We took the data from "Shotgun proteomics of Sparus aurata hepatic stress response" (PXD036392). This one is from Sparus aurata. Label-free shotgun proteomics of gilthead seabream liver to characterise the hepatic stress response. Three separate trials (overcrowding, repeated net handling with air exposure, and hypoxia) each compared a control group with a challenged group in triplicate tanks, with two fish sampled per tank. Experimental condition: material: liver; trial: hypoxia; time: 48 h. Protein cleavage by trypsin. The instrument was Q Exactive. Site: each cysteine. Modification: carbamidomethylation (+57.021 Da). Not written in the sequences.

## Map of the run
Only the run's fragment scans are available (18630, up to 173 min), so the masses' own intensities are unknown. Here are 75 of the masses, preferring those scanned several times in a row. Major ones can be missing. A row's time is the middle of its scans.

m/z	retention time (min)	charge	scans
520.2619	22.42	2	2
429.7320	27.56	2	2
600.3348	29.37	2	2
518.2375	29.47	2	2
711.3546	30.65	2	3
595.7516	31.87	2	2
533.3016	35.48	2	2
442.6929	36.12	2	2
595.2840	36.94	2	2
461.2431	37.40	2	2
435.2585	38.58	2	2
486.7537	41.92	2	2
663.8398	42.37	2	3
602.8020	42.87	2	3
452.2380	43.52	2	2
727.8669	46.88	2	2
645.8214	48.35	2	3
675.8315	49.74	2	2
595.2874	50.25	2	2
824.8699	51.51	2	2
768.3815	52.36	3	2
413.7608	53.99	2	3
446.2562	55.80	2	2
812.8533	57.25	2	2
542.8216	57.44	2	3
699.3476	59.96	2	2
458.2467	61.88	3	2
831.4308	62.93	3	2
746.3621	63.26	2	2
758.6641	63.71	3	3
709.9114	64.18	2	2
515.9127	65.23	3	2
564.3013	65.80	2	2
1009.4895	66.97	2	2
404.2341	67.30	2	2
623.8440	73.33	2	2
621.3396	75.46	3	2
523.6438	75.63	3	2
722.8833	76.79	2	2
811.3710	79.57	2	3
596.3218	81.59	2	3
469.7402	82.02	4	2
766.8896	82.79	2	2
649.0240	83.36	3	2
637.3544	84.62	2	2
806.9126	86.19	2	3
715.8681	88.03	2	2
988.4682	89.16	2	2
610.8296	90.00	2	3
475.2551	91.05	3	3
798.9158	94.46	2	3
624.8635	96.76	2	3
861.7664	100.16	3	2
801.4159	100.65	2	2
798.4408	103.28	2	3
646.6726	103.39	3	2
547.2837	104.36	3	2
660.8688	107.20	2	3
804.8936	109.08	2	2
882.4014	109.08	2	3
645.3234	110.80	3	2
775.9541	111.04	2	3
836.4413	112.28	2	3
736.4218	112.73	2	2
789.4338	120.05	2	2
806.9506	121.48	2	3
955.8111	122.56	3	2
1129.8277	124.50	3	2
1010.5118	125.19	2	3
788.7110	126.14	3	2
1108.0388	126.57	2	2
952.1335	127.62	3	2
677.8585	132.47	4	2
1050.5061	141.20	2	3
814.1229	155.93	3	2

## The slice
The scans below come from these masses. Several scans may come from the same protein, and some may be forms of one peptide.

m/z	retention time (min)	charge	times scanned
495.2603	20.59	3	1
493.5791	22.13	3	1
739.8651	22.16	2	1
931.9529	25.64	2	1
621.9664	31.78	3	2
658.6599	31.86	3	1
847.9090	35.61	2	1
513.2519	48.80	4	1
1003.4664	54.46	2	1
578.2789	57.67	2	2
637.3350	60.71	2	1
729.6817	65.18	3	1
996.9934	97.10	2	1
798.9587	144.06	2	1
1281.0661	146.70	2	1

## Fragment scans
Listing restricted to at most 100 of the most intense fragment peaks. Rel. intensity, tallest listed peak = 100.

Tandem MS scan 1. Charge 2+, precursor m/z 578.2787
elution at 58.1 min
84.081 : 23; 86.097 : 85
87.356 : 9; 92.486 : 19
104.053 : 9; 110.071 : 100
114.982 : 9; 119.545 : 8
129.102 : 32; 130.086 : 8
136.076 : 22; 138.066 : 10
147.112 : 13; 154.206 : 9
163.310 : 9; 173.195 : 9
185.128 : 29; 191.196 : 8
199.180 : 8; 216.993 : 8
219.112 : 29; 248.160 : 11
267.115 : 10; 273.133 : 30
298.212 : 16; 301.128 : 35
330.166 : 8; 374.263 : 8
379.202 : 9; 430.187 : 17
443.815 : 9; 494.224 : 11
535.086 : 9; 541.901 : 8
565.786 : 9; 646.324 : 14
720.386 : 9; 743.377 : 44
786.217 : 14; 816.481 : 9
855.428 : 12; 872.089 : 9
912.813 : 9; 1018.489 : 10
Match: HYFTIDMTK
P(correct): 99%
Protein: Uricase (uox, A0A671YRD6)
What each peak is: 84.081 is K-NH3 immonium | 86.097 is L/I immonium | 104.053 is M immonium | 110.071 is H immonium | 129.102 is y1-H2O | 130.086 is y1-NH3 | 136.076 is Y immonium | 147.112 is y1 | 248.160 is y2 | 273.133 is a2 | 301.128 is b2 | 330.166 is internal-TID | 379.202 is y3 | 430.187 is b3-H2O | 494.224 is y4 | 855.428 is y7 | 1018.489 is y8

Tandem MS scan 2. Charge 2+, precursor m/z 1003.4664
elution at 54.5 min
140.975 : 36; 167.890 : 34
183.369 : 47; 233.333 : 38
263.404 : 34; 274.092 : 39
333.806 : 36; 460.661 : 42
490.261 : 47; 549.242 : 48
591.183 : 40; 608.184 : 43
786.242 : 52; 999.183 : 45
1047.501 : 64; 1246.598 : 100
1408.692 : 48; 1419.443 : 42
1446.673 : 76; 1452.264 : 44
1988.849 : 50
Match: AASMAQAEAQSQVQDEVSR
P(correct): 60%
Protein: Coiled-coil-helix-coiled-coil-helix domain containing 3a (chchd3a, A0A671Z1Q4), if the peptide is right
What each peak is: 490.261 is y4 | 1047.501 is y9 | 1246.598 is y11 | 1446.673 is y13

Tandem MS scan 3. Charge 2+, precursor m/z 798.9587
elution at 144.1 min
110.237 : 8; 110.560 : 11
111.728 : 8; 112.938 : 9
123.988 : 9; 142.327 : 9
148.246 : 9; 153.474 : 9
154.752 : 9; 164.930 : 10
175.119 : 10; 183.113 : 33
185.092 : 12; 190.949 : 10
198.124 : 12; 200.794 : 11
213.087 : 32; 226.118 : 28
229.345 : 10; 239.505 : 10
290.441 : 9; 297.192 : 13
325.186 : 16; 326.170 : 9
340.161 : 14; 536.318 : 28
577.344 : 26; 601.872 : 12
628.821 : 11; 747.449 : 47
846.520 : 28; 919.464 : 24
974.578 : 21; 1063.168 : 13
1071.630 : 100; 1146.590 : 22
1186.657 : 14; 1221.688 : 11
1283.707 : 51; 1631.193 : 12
Match: VTLPDPGAVAVAAIFR
P(correct): 99%
Protein: Triokinase/FMN cyclase (TKFC, A0A671VJH6)
What each peak is: 175.119 is y1 | 183.113 is b2-H2O | 185.092 is internal-PD-CO | 213.087 is internal-PD | 226.118 is internal-PGA | 325.186 is internal-PGAV | 326.170 is internal-LPD | 536.318 is y11 2+ | 577.344 is y5 | 747.449 is y7 | 846.520 is y8 | 974.578 is y10 | 1071.630 is y11 | 1186.657 is y12 | 1283.707 is y13

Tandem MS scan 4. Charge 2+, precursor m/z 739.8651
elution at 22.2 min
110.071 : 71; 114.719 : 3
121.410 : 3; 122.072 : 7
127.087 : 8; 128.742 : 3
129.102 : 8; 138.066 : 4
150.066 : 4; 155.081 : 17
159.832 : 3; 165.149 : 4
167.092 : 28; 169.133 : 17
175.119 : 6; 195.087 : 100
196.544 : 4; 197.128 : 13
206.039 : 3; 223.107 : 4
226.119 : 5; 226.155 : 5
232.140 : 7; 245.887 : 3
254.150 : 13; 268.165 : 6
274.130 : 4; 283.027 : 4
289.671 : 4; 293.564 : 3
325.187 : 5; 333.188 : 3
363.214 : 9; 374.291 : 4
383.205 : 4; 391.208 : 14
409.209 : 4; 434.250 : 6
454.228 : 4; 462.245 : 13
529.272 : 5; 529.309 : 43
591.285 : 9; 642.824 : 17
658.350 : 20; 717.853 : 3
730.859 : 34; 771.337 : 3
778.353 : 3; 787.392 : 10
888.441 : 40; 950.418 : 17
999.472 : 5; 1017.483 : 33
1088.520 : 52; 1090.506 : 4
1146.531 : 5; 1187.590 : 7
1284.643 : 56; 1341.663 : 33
Match: HGPVAETEEPVTGR
P(correct): 99%
Protein: Phenylalanine-4-hydroxylase (PAH, A0A671WT04)
What each peak is: 110.071 is H immonium | 127.087 is internal-GP-CO | 155.081 is internal-GP | 167.092 is a2 | 169.133 is internal-PV-CO | 175.119 is y1 | 195.087 is b2 | 197.128 is internal-PV | 232.140 is y2 | 254.150 is internal-GPV | 268.165 is internal-PVA | 274.130 is b3-H2O | 325.187 is internal-GPVA | 333.188 is y3 | 363.214 is a4 | 391.208 is b4 | 434.250 is a5 | 462.245 is b5 | 529.309 is y5 | 591.285 is b6 | 642.824 is y12 2+ | 658.350 is y6 | 730.859 is prec-H2O 2+ | 787.392 is y7 | 888.441 is y8 | 950.418 is b9 | 999.472 is y9-H2O | 1017.483 is y9 | 1088.520 is y10 | 1146.531 is b11 | 1187.590 is y11 | 1284.643 is y12 | 1341.663 is y13

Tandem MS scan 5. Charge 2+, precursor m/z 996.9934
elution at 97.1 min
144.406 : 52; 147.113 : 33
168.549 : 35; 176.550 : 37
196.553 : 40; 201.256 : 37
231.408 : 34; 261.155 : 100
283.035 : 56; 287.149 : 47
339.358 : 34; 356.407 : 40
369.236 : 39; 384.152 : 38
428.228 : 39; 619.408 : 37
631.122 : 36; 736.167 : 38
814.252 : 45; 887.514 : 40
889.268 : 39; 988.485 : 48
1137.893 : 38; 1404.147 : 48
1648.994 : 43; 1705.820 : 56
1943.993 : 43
Match: no reliable match

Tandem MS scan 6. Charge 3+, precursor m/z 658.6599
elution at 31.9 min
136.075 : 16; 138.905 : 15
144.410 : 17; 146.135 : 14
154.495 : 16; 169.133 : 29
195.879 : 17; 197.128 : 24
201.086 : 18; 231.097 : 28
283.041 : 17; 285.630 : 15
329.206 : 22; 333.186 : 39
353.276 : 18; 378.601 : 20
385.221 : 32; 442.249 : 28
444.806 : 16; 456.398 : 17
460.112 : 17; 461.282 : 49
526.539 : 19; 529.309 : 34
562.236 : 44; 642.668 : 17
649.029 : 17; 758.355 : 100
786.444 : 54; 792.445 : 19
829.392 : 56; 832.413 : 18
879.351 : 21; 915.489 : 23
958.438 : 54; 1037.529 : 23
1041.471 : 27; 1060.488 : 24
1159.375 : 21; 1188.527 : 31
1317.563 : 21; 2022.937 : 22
Match: VNGN[-17.0265]HGPVAETEEPVTGRK
P(correct): 20%
Other candidates: VN[-17.0265]GNHGPVAETEEPVTGRK (prob. 20%)
The doubt is over which residue is modified.
Protein: Phenylalanine-4-hydroxylase (PAH, A0A671WT04), if the peptide is right
What each peak is (top candidate): 169.133 is internal-PV-CO | 197.128 is internal-PV | 201.086 is internal-AE | 231.097 is internal-ET | 329.206 is y6 2+ | 461.282 is y4 | 562.236 is b6 | 758.355 is b8 | 786.444 is y7 | 829.392 is b9 | 915.489 is y8 | 958.438 is b10 | 1041.471 is b11-H2O | 1188.527 is b12 | 1317.563 is b13

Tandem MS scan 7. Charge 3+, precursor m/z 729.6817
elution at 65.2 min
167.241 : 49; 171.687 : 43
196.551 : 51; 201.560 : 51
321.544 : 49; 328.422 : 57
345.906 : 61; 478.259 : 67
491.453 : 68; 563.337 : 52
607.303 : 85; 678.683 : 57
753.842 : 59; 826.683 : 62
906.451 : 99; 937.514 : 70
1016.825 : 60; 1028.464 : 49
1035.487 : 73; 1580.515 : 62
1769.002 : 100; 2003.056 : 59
Match: LTTTTYPTDGTEGELETTTR
P(correct): 90%
Protein: arylamine N-acetyltransferase (A0A671XEL2)
What each peak is: 478.259 is y4 | 607.303 is y5 | 753.842 is y14 2+ | 906.451 is y8 | 1028.464 is y19-H2O 2+ | 1035.487 is y9

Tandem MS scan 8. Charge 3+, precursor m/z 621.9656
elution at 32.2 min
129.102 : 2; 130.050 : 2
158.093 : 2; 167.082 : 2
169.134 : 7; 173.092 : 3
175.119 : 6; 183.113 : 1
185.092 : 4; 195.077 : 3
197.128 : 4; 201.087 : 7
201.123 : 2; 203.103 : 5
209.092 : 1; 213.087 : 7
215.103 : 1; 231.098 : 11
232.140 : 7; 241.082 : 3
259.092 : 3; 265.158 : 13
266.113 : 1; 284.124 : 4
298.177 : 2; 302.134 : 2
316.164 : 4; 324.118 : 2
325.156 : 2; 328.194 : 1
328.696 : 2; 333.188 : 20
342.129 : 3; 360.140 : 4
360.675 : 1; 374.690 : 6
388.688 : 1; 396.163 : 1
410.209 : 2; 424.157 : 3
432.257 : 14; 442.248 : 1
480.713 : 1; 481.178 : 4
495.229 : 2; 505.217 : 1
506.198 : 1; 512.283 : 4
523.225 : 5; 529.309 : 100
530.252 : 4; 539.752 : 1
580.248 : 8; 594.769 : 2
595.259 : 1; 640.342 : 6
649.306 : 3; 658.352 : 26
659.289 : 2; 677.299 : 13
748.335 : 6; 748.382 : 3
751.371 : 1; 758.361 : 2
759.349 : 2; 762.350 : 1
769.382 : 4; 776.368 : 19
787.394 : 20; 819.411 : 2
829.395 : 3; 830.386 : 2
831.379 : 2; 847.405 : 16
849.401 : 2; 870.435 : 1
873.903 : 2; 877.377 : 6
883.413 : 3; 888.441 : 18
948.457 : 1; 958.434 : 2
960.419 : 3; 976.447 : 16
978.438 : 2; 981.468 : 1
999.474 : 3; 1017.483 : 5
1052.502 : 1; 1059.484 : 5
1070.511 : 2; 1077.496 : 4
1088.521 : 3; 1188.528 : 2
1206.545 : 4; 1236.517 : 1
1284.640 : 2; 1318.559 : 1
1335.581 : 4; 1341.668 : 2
Compared with scan 4, this peptide measures about 385.16 Da heavier. Shared peaks include that scan's y5, y6, y7, y8, y9, y10, y12 and y13. Shifted by that mass: that scan's b2 to 580.248 (b6 here), b4 to 776.368 (b8 here), b5 to 847.405 (b9 here), b6 to 976.447 (b10 here), b9 to 1335.581 (b13 here).
Match: VN[+0.9840]GNHGPVAETEEPVTGR
P(correct): 95%
Protein: Phenylalanine-4-hydroxylase (PAH, A0A671WT04)
What each peak is: 158.093 is y1-NH3 | 169.134 is internal-PV-CO | 173.092 is internal-AE-CO | 175.119 is y1 | 183.113 is internal-VT-H2O | 197.128 is internal-PV | 201.087 is internal-AE | 201.123 is internal-VT | 203.103 is internal-ET-CO | 213.087 is internal-ET-H2O | 215.103 is b2 | 231.098 is internal-ET | 232.140 is y2 | 241.082 is internal-EE-H2O | 259.092 is internal-EE | 265.158 is y5 2+ | 284.124 is internal-AET-H2O | 298.177 is internal-PVT | 302.134 is internal-AET | 316.164 is y3-NH3 | 333.188 is y3 | 342.129 is internal-ETE-H2O | 360.140 is internal-ETE | 388.688 is b8 2+ | 424.157 is internal-N[+0.9840]GNH | 432.257 is y4 | 495.229 is a5 | 505.217 is b5-H2O | 506.198 is b5-NH3 | 512.283 is y5-NH3 | 523.225 is b5 | 529.309 is y5 | 530.252 is b11-H2O 2+ | 580.248 is b6 | 594.769 is b12-H2O 2+ | 595.259 is b12-NH3 2+ | 640.342 is y6-H2O | 649.306 is a7 | 658.352 is y6 | 659.289 is b7-H2O | 677.299 is b7 | 758.361 is b8-H2O | 759.349 is b8-NH3 | 769.382 is y7-H2O | 776.368 is b8 | 787.394 is y7 | 819.411 is a9 | 829.395 is b9-H2O | 830.386 is b9-NH3 | 847.405 is b9 | 870.435 is y8-H2O | 873.903 is y17-H2O 2+ | 888.441 is y8 | 948.457 is a10 | 958.434 is b10-H2O | 976.447 is b10 | 999.474 is y9-H2O | 1017.483 is y9 | 1059.484 is b11-H2O | 1070.511 is y10-H2O | 1077.496 is b11 | 1088.521 is y10 | 1188.528 is b12-H2O | 1206.545 is b12 | 1284.640 is y12 | 1318.559 is b13-NH3 | 1335.581 is b13 | 1341.668 is y13

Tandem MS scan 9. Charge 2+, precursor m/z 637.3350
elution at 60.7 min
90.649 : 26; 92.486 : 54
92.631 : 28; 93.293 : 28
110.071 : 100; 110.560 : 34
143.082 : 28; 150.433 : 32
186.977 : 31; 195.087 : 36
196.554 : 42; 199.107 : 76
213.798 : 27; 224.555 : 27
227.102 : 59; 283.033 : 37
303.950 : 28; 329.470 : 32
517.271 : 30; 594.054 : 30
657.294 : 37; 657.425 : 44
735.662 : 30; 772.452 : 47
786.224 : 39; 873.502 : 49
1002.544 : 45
Match: SSPETDGVLQLK
P(correct): 90%
Protein: Zgc:136472 (zgc:136472, A0A671XCP7)
What each peak is: 657.425 is y6 | 772.452 is y7 | 873.502 is y8 | 1002.544 is y9

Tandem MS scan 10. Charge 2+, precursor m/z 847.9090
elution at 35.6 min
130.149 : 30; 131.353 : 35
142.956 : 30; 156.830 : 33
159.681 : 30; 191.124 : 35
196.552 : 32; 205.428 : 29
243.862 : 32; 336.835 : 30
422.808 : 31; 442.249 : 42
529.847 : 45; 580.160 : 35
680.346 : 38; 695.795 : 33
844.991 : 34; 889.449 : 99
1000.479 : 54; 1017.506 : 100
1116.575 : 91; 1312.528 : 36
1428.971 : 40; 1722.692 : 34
Match: SEQSFVQSGQAGQSVR
P(correct): 60%
Protein: Protein 4.1 (LOC115567493, A0A671UA40), if the peptide is right
What each peak is: 889.449 is y9 | 1000.479 is y10-NH3 | 1017.506 is y10 | 1116.575 is y11

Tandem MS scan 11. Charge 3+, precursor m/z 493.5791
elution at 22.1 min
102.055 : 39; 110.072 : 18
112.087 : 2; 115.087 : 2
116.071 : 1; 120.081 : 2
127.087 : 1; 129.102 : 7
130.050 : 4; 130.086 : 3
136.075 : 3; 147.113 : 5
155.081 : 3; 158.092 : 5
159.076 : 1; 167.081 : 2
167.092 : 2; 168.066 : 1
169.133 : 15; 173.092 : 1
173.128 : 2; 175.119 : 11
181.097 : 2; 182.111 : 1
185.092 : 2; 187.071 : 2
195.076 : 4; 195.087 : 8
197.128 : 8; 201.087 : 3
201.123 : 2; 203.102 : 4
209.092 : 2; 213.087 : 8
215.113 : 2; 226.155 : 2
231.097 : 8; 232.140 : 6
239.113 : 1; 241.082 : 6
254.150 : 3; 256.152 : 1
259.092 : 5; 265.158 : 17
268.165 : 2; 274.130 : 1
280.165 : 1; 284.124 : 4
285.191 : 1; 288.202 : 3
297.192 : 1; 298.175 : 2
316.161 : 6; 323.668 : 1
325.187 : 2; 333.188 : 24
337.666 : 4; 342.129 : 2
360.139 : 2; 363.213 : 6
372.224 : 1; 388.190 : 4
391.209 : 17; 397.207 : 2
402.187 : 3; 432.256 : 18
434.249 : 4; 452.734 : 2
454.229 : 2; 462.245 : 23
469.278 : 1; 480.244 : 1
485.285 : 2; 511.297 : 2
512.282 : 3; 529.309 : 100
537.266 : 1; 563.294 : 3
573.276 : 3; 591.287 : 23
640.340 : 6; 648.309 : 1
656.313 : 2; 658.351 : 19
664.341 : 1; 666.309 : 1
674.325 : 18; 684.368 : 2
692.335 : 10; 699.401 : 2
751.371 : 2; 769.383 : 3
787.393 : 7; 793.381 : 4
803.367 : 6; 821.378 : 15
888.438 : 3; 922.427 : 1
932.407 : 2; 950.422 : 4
The same neutral mass as scan 4, at another charge and at about the same time. Shared peaks include that scan's b9, y1, y2, y3, y5, y6, y7 and y8.
Match: HGPVAETEEPVTGR
P(correct): 99%
Protein: Phenylalanine-4-hydroxylase (PAH, A0A671WT04)
What each peak is: 102.055 is E immonium | 110.072 is H immonium | 112.087 is R-NH3 immonium | 127.087 is internal-GP-CO | 155.081 is internal-GP | 158.092 is y1-NH3 | 159.076 is internal-TG | 167.092 is a2 | 169.133 is internal-PV-CO | 173.092 is internal-AE-CO | 173.128 is internal-VT-CO | 175.119 is y1 | 195.087 is b2 | 197.128 is internal-PV | 201.087 is internal-AE | 201.123 is internal-VT | 203.102 is internal-ET-CO | 213.087 is internal-ET-H2O | 215.113 is y2-NH3 | 231.097 is internal-ET | 232.140 is y2 | 241.082 is internal-EE-H2O | 254.150 is internal-GPV | 256.152 is y5-H2O 2+ | 259.092 is internal-EE | 265.158 is y5 2+ | 268.165 is internal-PVA | 274.130 is b3-H2O | 280.165 is internal-PVT-H2O | 298.175 is internal-PVT | 316.161 is y3-NH3 | 325.187 is internal-GPVA | 333.188 is y3 | 337.666 is b7-H2O 2+ | 342.129 is internal-ETE-H2O | 360.139 is internal-ETE | 363.213 is a4 | 391.209 is b4 | 397.207 is internal-PVAE | 402.187 is b8-H2O 2+ | 432.256 is y4 | 434.249 is a5 | 462.245 is b5 | 511.297 is y5-H2O | 512.282 is y5-NH3 | 529.309 is y5 | 563.294 is a6 | 573.276 is b6-H2O | 591.287 is b6 | 640.340 is y6-H2O | 658.351 is y6 | 664.341 is a7 | 674.325 is b7-H2O | 692.335 is b7 | 769.383 is y7-H2O | 787.393 is y7 | 793.381 is a8 | 803.367 is b8-H2O | 821.378 is b8 | 888.438 is y8 | 922.427 is a9 | 932.407 is b9-H2O | 950.422 is b9

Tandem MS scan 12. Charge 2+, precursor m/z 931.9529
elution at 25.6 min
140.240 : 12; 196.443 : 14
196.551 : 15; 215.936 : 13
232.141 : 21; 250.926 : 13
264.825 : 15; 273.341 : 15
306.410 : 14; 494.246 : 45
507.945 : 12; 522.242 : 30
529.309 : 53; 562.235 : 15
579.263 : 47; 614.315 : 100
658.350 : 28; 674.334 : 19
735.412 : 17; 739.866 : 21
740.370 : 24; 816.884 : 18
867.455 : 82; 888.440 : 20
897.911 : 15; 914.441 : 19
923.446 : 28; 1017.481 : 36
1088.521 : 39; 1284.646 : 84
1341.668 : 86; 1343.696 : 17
Against scan 8, this peptide measures about 0.98 Da lighter. Recurring here: that scan's y2, y5, y6, y8, y9, y10, y12 and y13. Shifted by that mass: scan 8's b5 to 522.242, b6 to 579.263.
Match: VNGNHGPVAETEEPVTGR
P(correct): 99%
Protein: Phenylalanine-4-hydroxylase (PAH, A0A671WT04)
What each peak is: 232.141 is y2 | 494.246 is a5 | 522.242 is b5 | 529.309 is y5 | 562.235 is b6-NH3 | 579.263 is b6 | 658.350 is y6 | 739.866 is y14 2+ | 740.370 is y14 2+ isotope | 816.884 is y16-NH3 2+ | 888.440 is y8 | 923.446 is prec-NH3 2+ | 1017.481 is y9 | 1088.521 is y10 | 1284.646 is y12 | 1341.668 is y13

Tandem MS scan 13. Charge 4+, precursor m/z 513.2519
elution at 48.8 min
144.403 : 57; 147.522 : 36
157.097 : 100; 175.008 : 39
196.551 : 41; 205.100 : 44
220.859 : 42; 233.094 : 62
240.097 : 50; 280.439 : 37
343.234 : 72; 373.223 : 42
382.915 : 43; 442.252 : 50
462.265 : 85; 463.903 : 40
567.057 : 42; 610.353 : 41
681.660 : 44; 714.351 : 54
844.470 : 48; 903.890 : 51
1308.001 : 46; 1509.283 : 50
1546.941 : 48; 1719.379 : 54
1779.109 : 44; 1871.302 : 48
Match: TMIDHMTNPNSQSHLPVK
P(correct): 60%
Protein: Triokinase/FMN cyclase (TKFC, A0A671VJH6), if the peptide is right
What each peak is: 205.100 is a2 | 233.094 is b2 | 343.234 is y3

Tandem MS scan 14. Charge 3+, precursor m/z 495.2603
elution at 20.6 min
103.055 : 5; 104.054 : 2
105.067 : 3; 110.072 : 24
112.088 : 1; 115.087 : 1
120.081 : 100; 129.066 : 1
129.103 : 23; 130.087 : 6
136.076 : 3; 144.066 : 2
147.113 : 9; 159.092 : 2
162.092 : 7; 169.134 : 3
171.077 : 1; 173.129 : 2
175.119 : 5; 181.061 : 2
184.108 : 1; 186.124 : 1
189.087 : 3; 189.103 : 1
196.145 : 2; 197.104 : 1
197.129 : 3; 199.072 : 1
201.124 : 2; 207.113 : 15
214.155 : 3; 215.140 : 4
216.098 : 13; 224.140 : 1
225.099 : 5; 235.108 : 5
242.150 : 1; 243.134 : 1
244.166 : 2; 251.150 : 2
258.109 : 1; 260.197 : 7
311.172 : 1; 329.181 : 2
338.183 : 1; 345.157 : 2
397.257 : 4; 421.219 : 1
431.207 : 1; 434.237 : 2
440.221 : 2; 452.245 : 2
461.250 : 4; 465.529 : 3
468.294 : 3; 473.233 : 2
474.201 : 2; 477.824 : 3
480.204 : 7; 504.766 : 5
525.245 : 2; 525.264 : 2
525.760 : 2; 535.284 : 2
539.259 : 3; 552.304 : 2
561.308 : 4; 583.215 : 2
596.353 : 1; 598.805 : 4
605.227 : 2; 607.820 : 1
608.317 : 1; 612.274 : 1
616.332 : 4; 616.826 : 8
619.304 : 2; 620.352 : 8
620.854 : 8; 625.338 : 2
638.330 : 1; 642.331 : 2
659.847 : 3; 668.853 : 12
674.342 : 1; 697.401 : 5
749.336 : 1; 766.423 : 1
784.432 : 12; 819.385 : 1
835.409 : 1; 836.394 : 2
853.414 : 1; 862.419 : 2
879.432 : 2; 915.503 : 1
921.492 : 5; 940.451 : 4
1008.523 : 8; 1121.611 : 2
Match: FSQISHSTQAHLK
P(correct): 99%
Protein: Transmembrane BAX inhibitor motif-containing protein 6 (TMBIM6, A0A671U560)
What each peak is: 110.072 is H immonium | 120.081 is F immonium | 129.103 is y1-H2O | 130.087 is y1-NH3 | 147.113 is y1 | 171.077 is internal-ST-H2O | 173.129 is internal-IS-CO | 189.087 is internal-ST | 197.104 is internal-SH-CO | 201.124 is internal-IS | 207.113 is a2 | 214.155 is internal-QI-CO | 216.098 is internal-SQ | 225.099 is internal-SH | 235.108 is b2 | 242.150 is internal-QI | 251.150 is internal-HL | 260.197 is y2 | 311.172 is internal-SQI-H2O | 329.181 is internal-SQI | 338.183 is internal-ISH | 345.157 is b3-H2O | 397.257 is y3 | 452.245 is y8-H2O 2+ | 461.250 is y8 2+ | 468.294 is y4 | 504.766 is y9 2+ | 552.304 is y10-H2O 2+ | 561.308 is y10 2+ | 596.353 is y5 | 616.332 is y11-H2O 2+ | 616.826 is y11-NH3 2+ | 625.338 is y11 2+ | 659.847 is y12-H2O 2+ | 668.853 is y12 2+ | 697.401 is y6 | 766.423 is y7-H2O | 784.432 is y7 | 921.492 is y8 | 1008.523 is y9 | 1121.611 is y10

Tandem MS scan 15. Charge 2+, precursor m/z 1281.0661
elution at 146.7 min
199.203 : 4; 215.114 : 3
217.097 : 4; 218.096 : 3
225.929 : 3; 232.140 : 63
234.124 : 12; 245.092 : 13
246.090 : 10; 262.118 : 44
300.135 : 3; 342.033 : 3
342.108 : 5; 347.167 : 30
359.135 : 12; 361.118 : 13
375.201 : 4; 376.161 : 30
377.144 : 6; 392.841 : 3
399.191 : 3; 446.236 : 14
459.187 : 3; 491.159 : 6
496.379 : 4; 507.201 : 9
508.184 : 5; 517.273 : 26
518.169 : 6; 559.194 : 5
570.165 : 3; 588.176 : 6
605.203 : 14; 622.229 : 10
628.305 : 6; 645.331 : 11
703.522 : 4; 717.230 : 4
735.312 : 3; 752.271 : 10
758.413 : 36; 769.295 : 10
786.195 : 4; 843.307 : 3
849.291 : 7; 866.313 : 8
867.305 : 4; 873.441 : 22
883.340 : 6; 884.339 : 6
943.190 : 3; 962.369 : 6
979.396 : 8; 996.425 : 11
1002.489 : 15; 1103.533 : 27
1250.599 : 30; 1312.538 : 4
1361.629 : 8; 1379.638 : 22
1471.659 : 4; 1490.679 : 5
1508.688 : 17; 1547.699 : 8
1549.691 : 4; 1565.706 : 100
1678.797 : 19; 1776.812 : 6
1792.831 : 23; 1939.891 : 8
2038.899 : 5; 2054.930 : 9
Match: NFNMDFNIGEEFTEDLQAVDGR
P(correct): 99%
Protein: Cellular retinoic acid-binding protein 1 (rbp5, A0A671WK85)
What each peak is: 215.114 is y2-NH3 | 218.096 is internal-NM-CO | 232.140 is y2 | 234.124 is a2 | 245.092 is b2-NH3 | 246.090 is internal-NM | 262.118 is b2 | 347.167 is y3 | 359.135 is b3-NH3 | 361.118 is internal-NMD | 375.201 is internal-FNI | 376.161 is b3 | 377.144 is internal-DFN | 446.236 is y4 | 507.201 is b4 | 508.184 is internal-FNMD | 517.273 is y5 | 605.203 is b5-NH3 | 622.229 is b5 | 628.305 is y6-NH3 | 645.331 is y6 | 752.271 is b6-NH3 | 758.413 is y7 | 769.295 is b6 | 866.313 is b7-NH3 | 873.441 is y8 | 883.340 is b7 | 884.339 is b7 isotope | 979.396 is b8-NH3 | 996.425 is b8 | 1002.489 is y9 | 1103.533 is y10 | 1250.599 is y11 | 1361.629 is y12-H2O | 1379.638 is y12 | 1490.679 is y13-H2O | 1508.688 is y13 | 1547.699 is y14-H2O | 1565.706 is y14 | 1678.797 is y15 | 1792.831 is y16 | 1939.891 is y17 | 2054.930 is y18

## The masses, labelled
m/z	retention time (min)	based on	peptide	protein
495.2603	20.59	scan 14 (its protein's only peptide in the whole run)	FSQISHSTQAHLK	TMBIM6 (rests on one peptide)
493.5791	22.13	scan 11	HGPVAETEEPVTGR	PAH
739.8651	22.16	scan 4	HGPVAETEEPVTGR	PAH
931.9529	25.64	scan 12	VNGNHGPVAETEEPVTGR	PAH
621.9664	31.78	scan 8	VN[+0.9840]GNHGPVAETEEPVTGR	PAH
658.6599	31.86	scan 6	VNGN[-17.0265]HGPVAETEEPVTGRK (only a guess)	PAH, if the peptide is right
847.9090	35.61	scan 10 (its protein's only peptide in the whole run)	SEQSFVQSGQAGQSVR (uncertain)	Protein 4.1 (A0A671UA40), if the peptide is right (rests on one peptide)
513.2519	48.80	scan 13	TMIDHMTNPNSQSHLPVK (uncertain)	TKFC, if the peptide is right
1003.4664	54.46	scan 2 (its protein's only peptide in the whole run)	AASMAQAEAQSQVQDEVSR (uncertain)	chchd3a, if the peptide is right (rests on one peptide)
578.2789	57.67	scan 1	HYFTIDMTK	uox
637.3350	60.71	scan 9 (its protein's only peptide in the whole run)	SSPETDGVLQLK	Zgc:136472 (A0A671XCP7) (rests on one peptide)
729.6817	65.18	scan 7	LTTTTYPTDGTEGELETTTR	arylamine N-acetyltransferase (A0A671XEL2)
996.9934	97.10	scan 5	not assigned	-
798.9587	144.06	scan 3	VTLPDPGAVAVAAIFR	TKFC
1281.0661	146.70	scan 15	NFNMDFNIGEEFTEDLQAVDGR	rbp5

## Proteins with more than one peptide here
- Scans 4, 8, 11 and 12: 2 peptides of Phenylalanine-4-hydroxylase (PAH, A0A671WT04). These scans cover residues 8-25 of its 467 residues. Scan 6 may belong here too.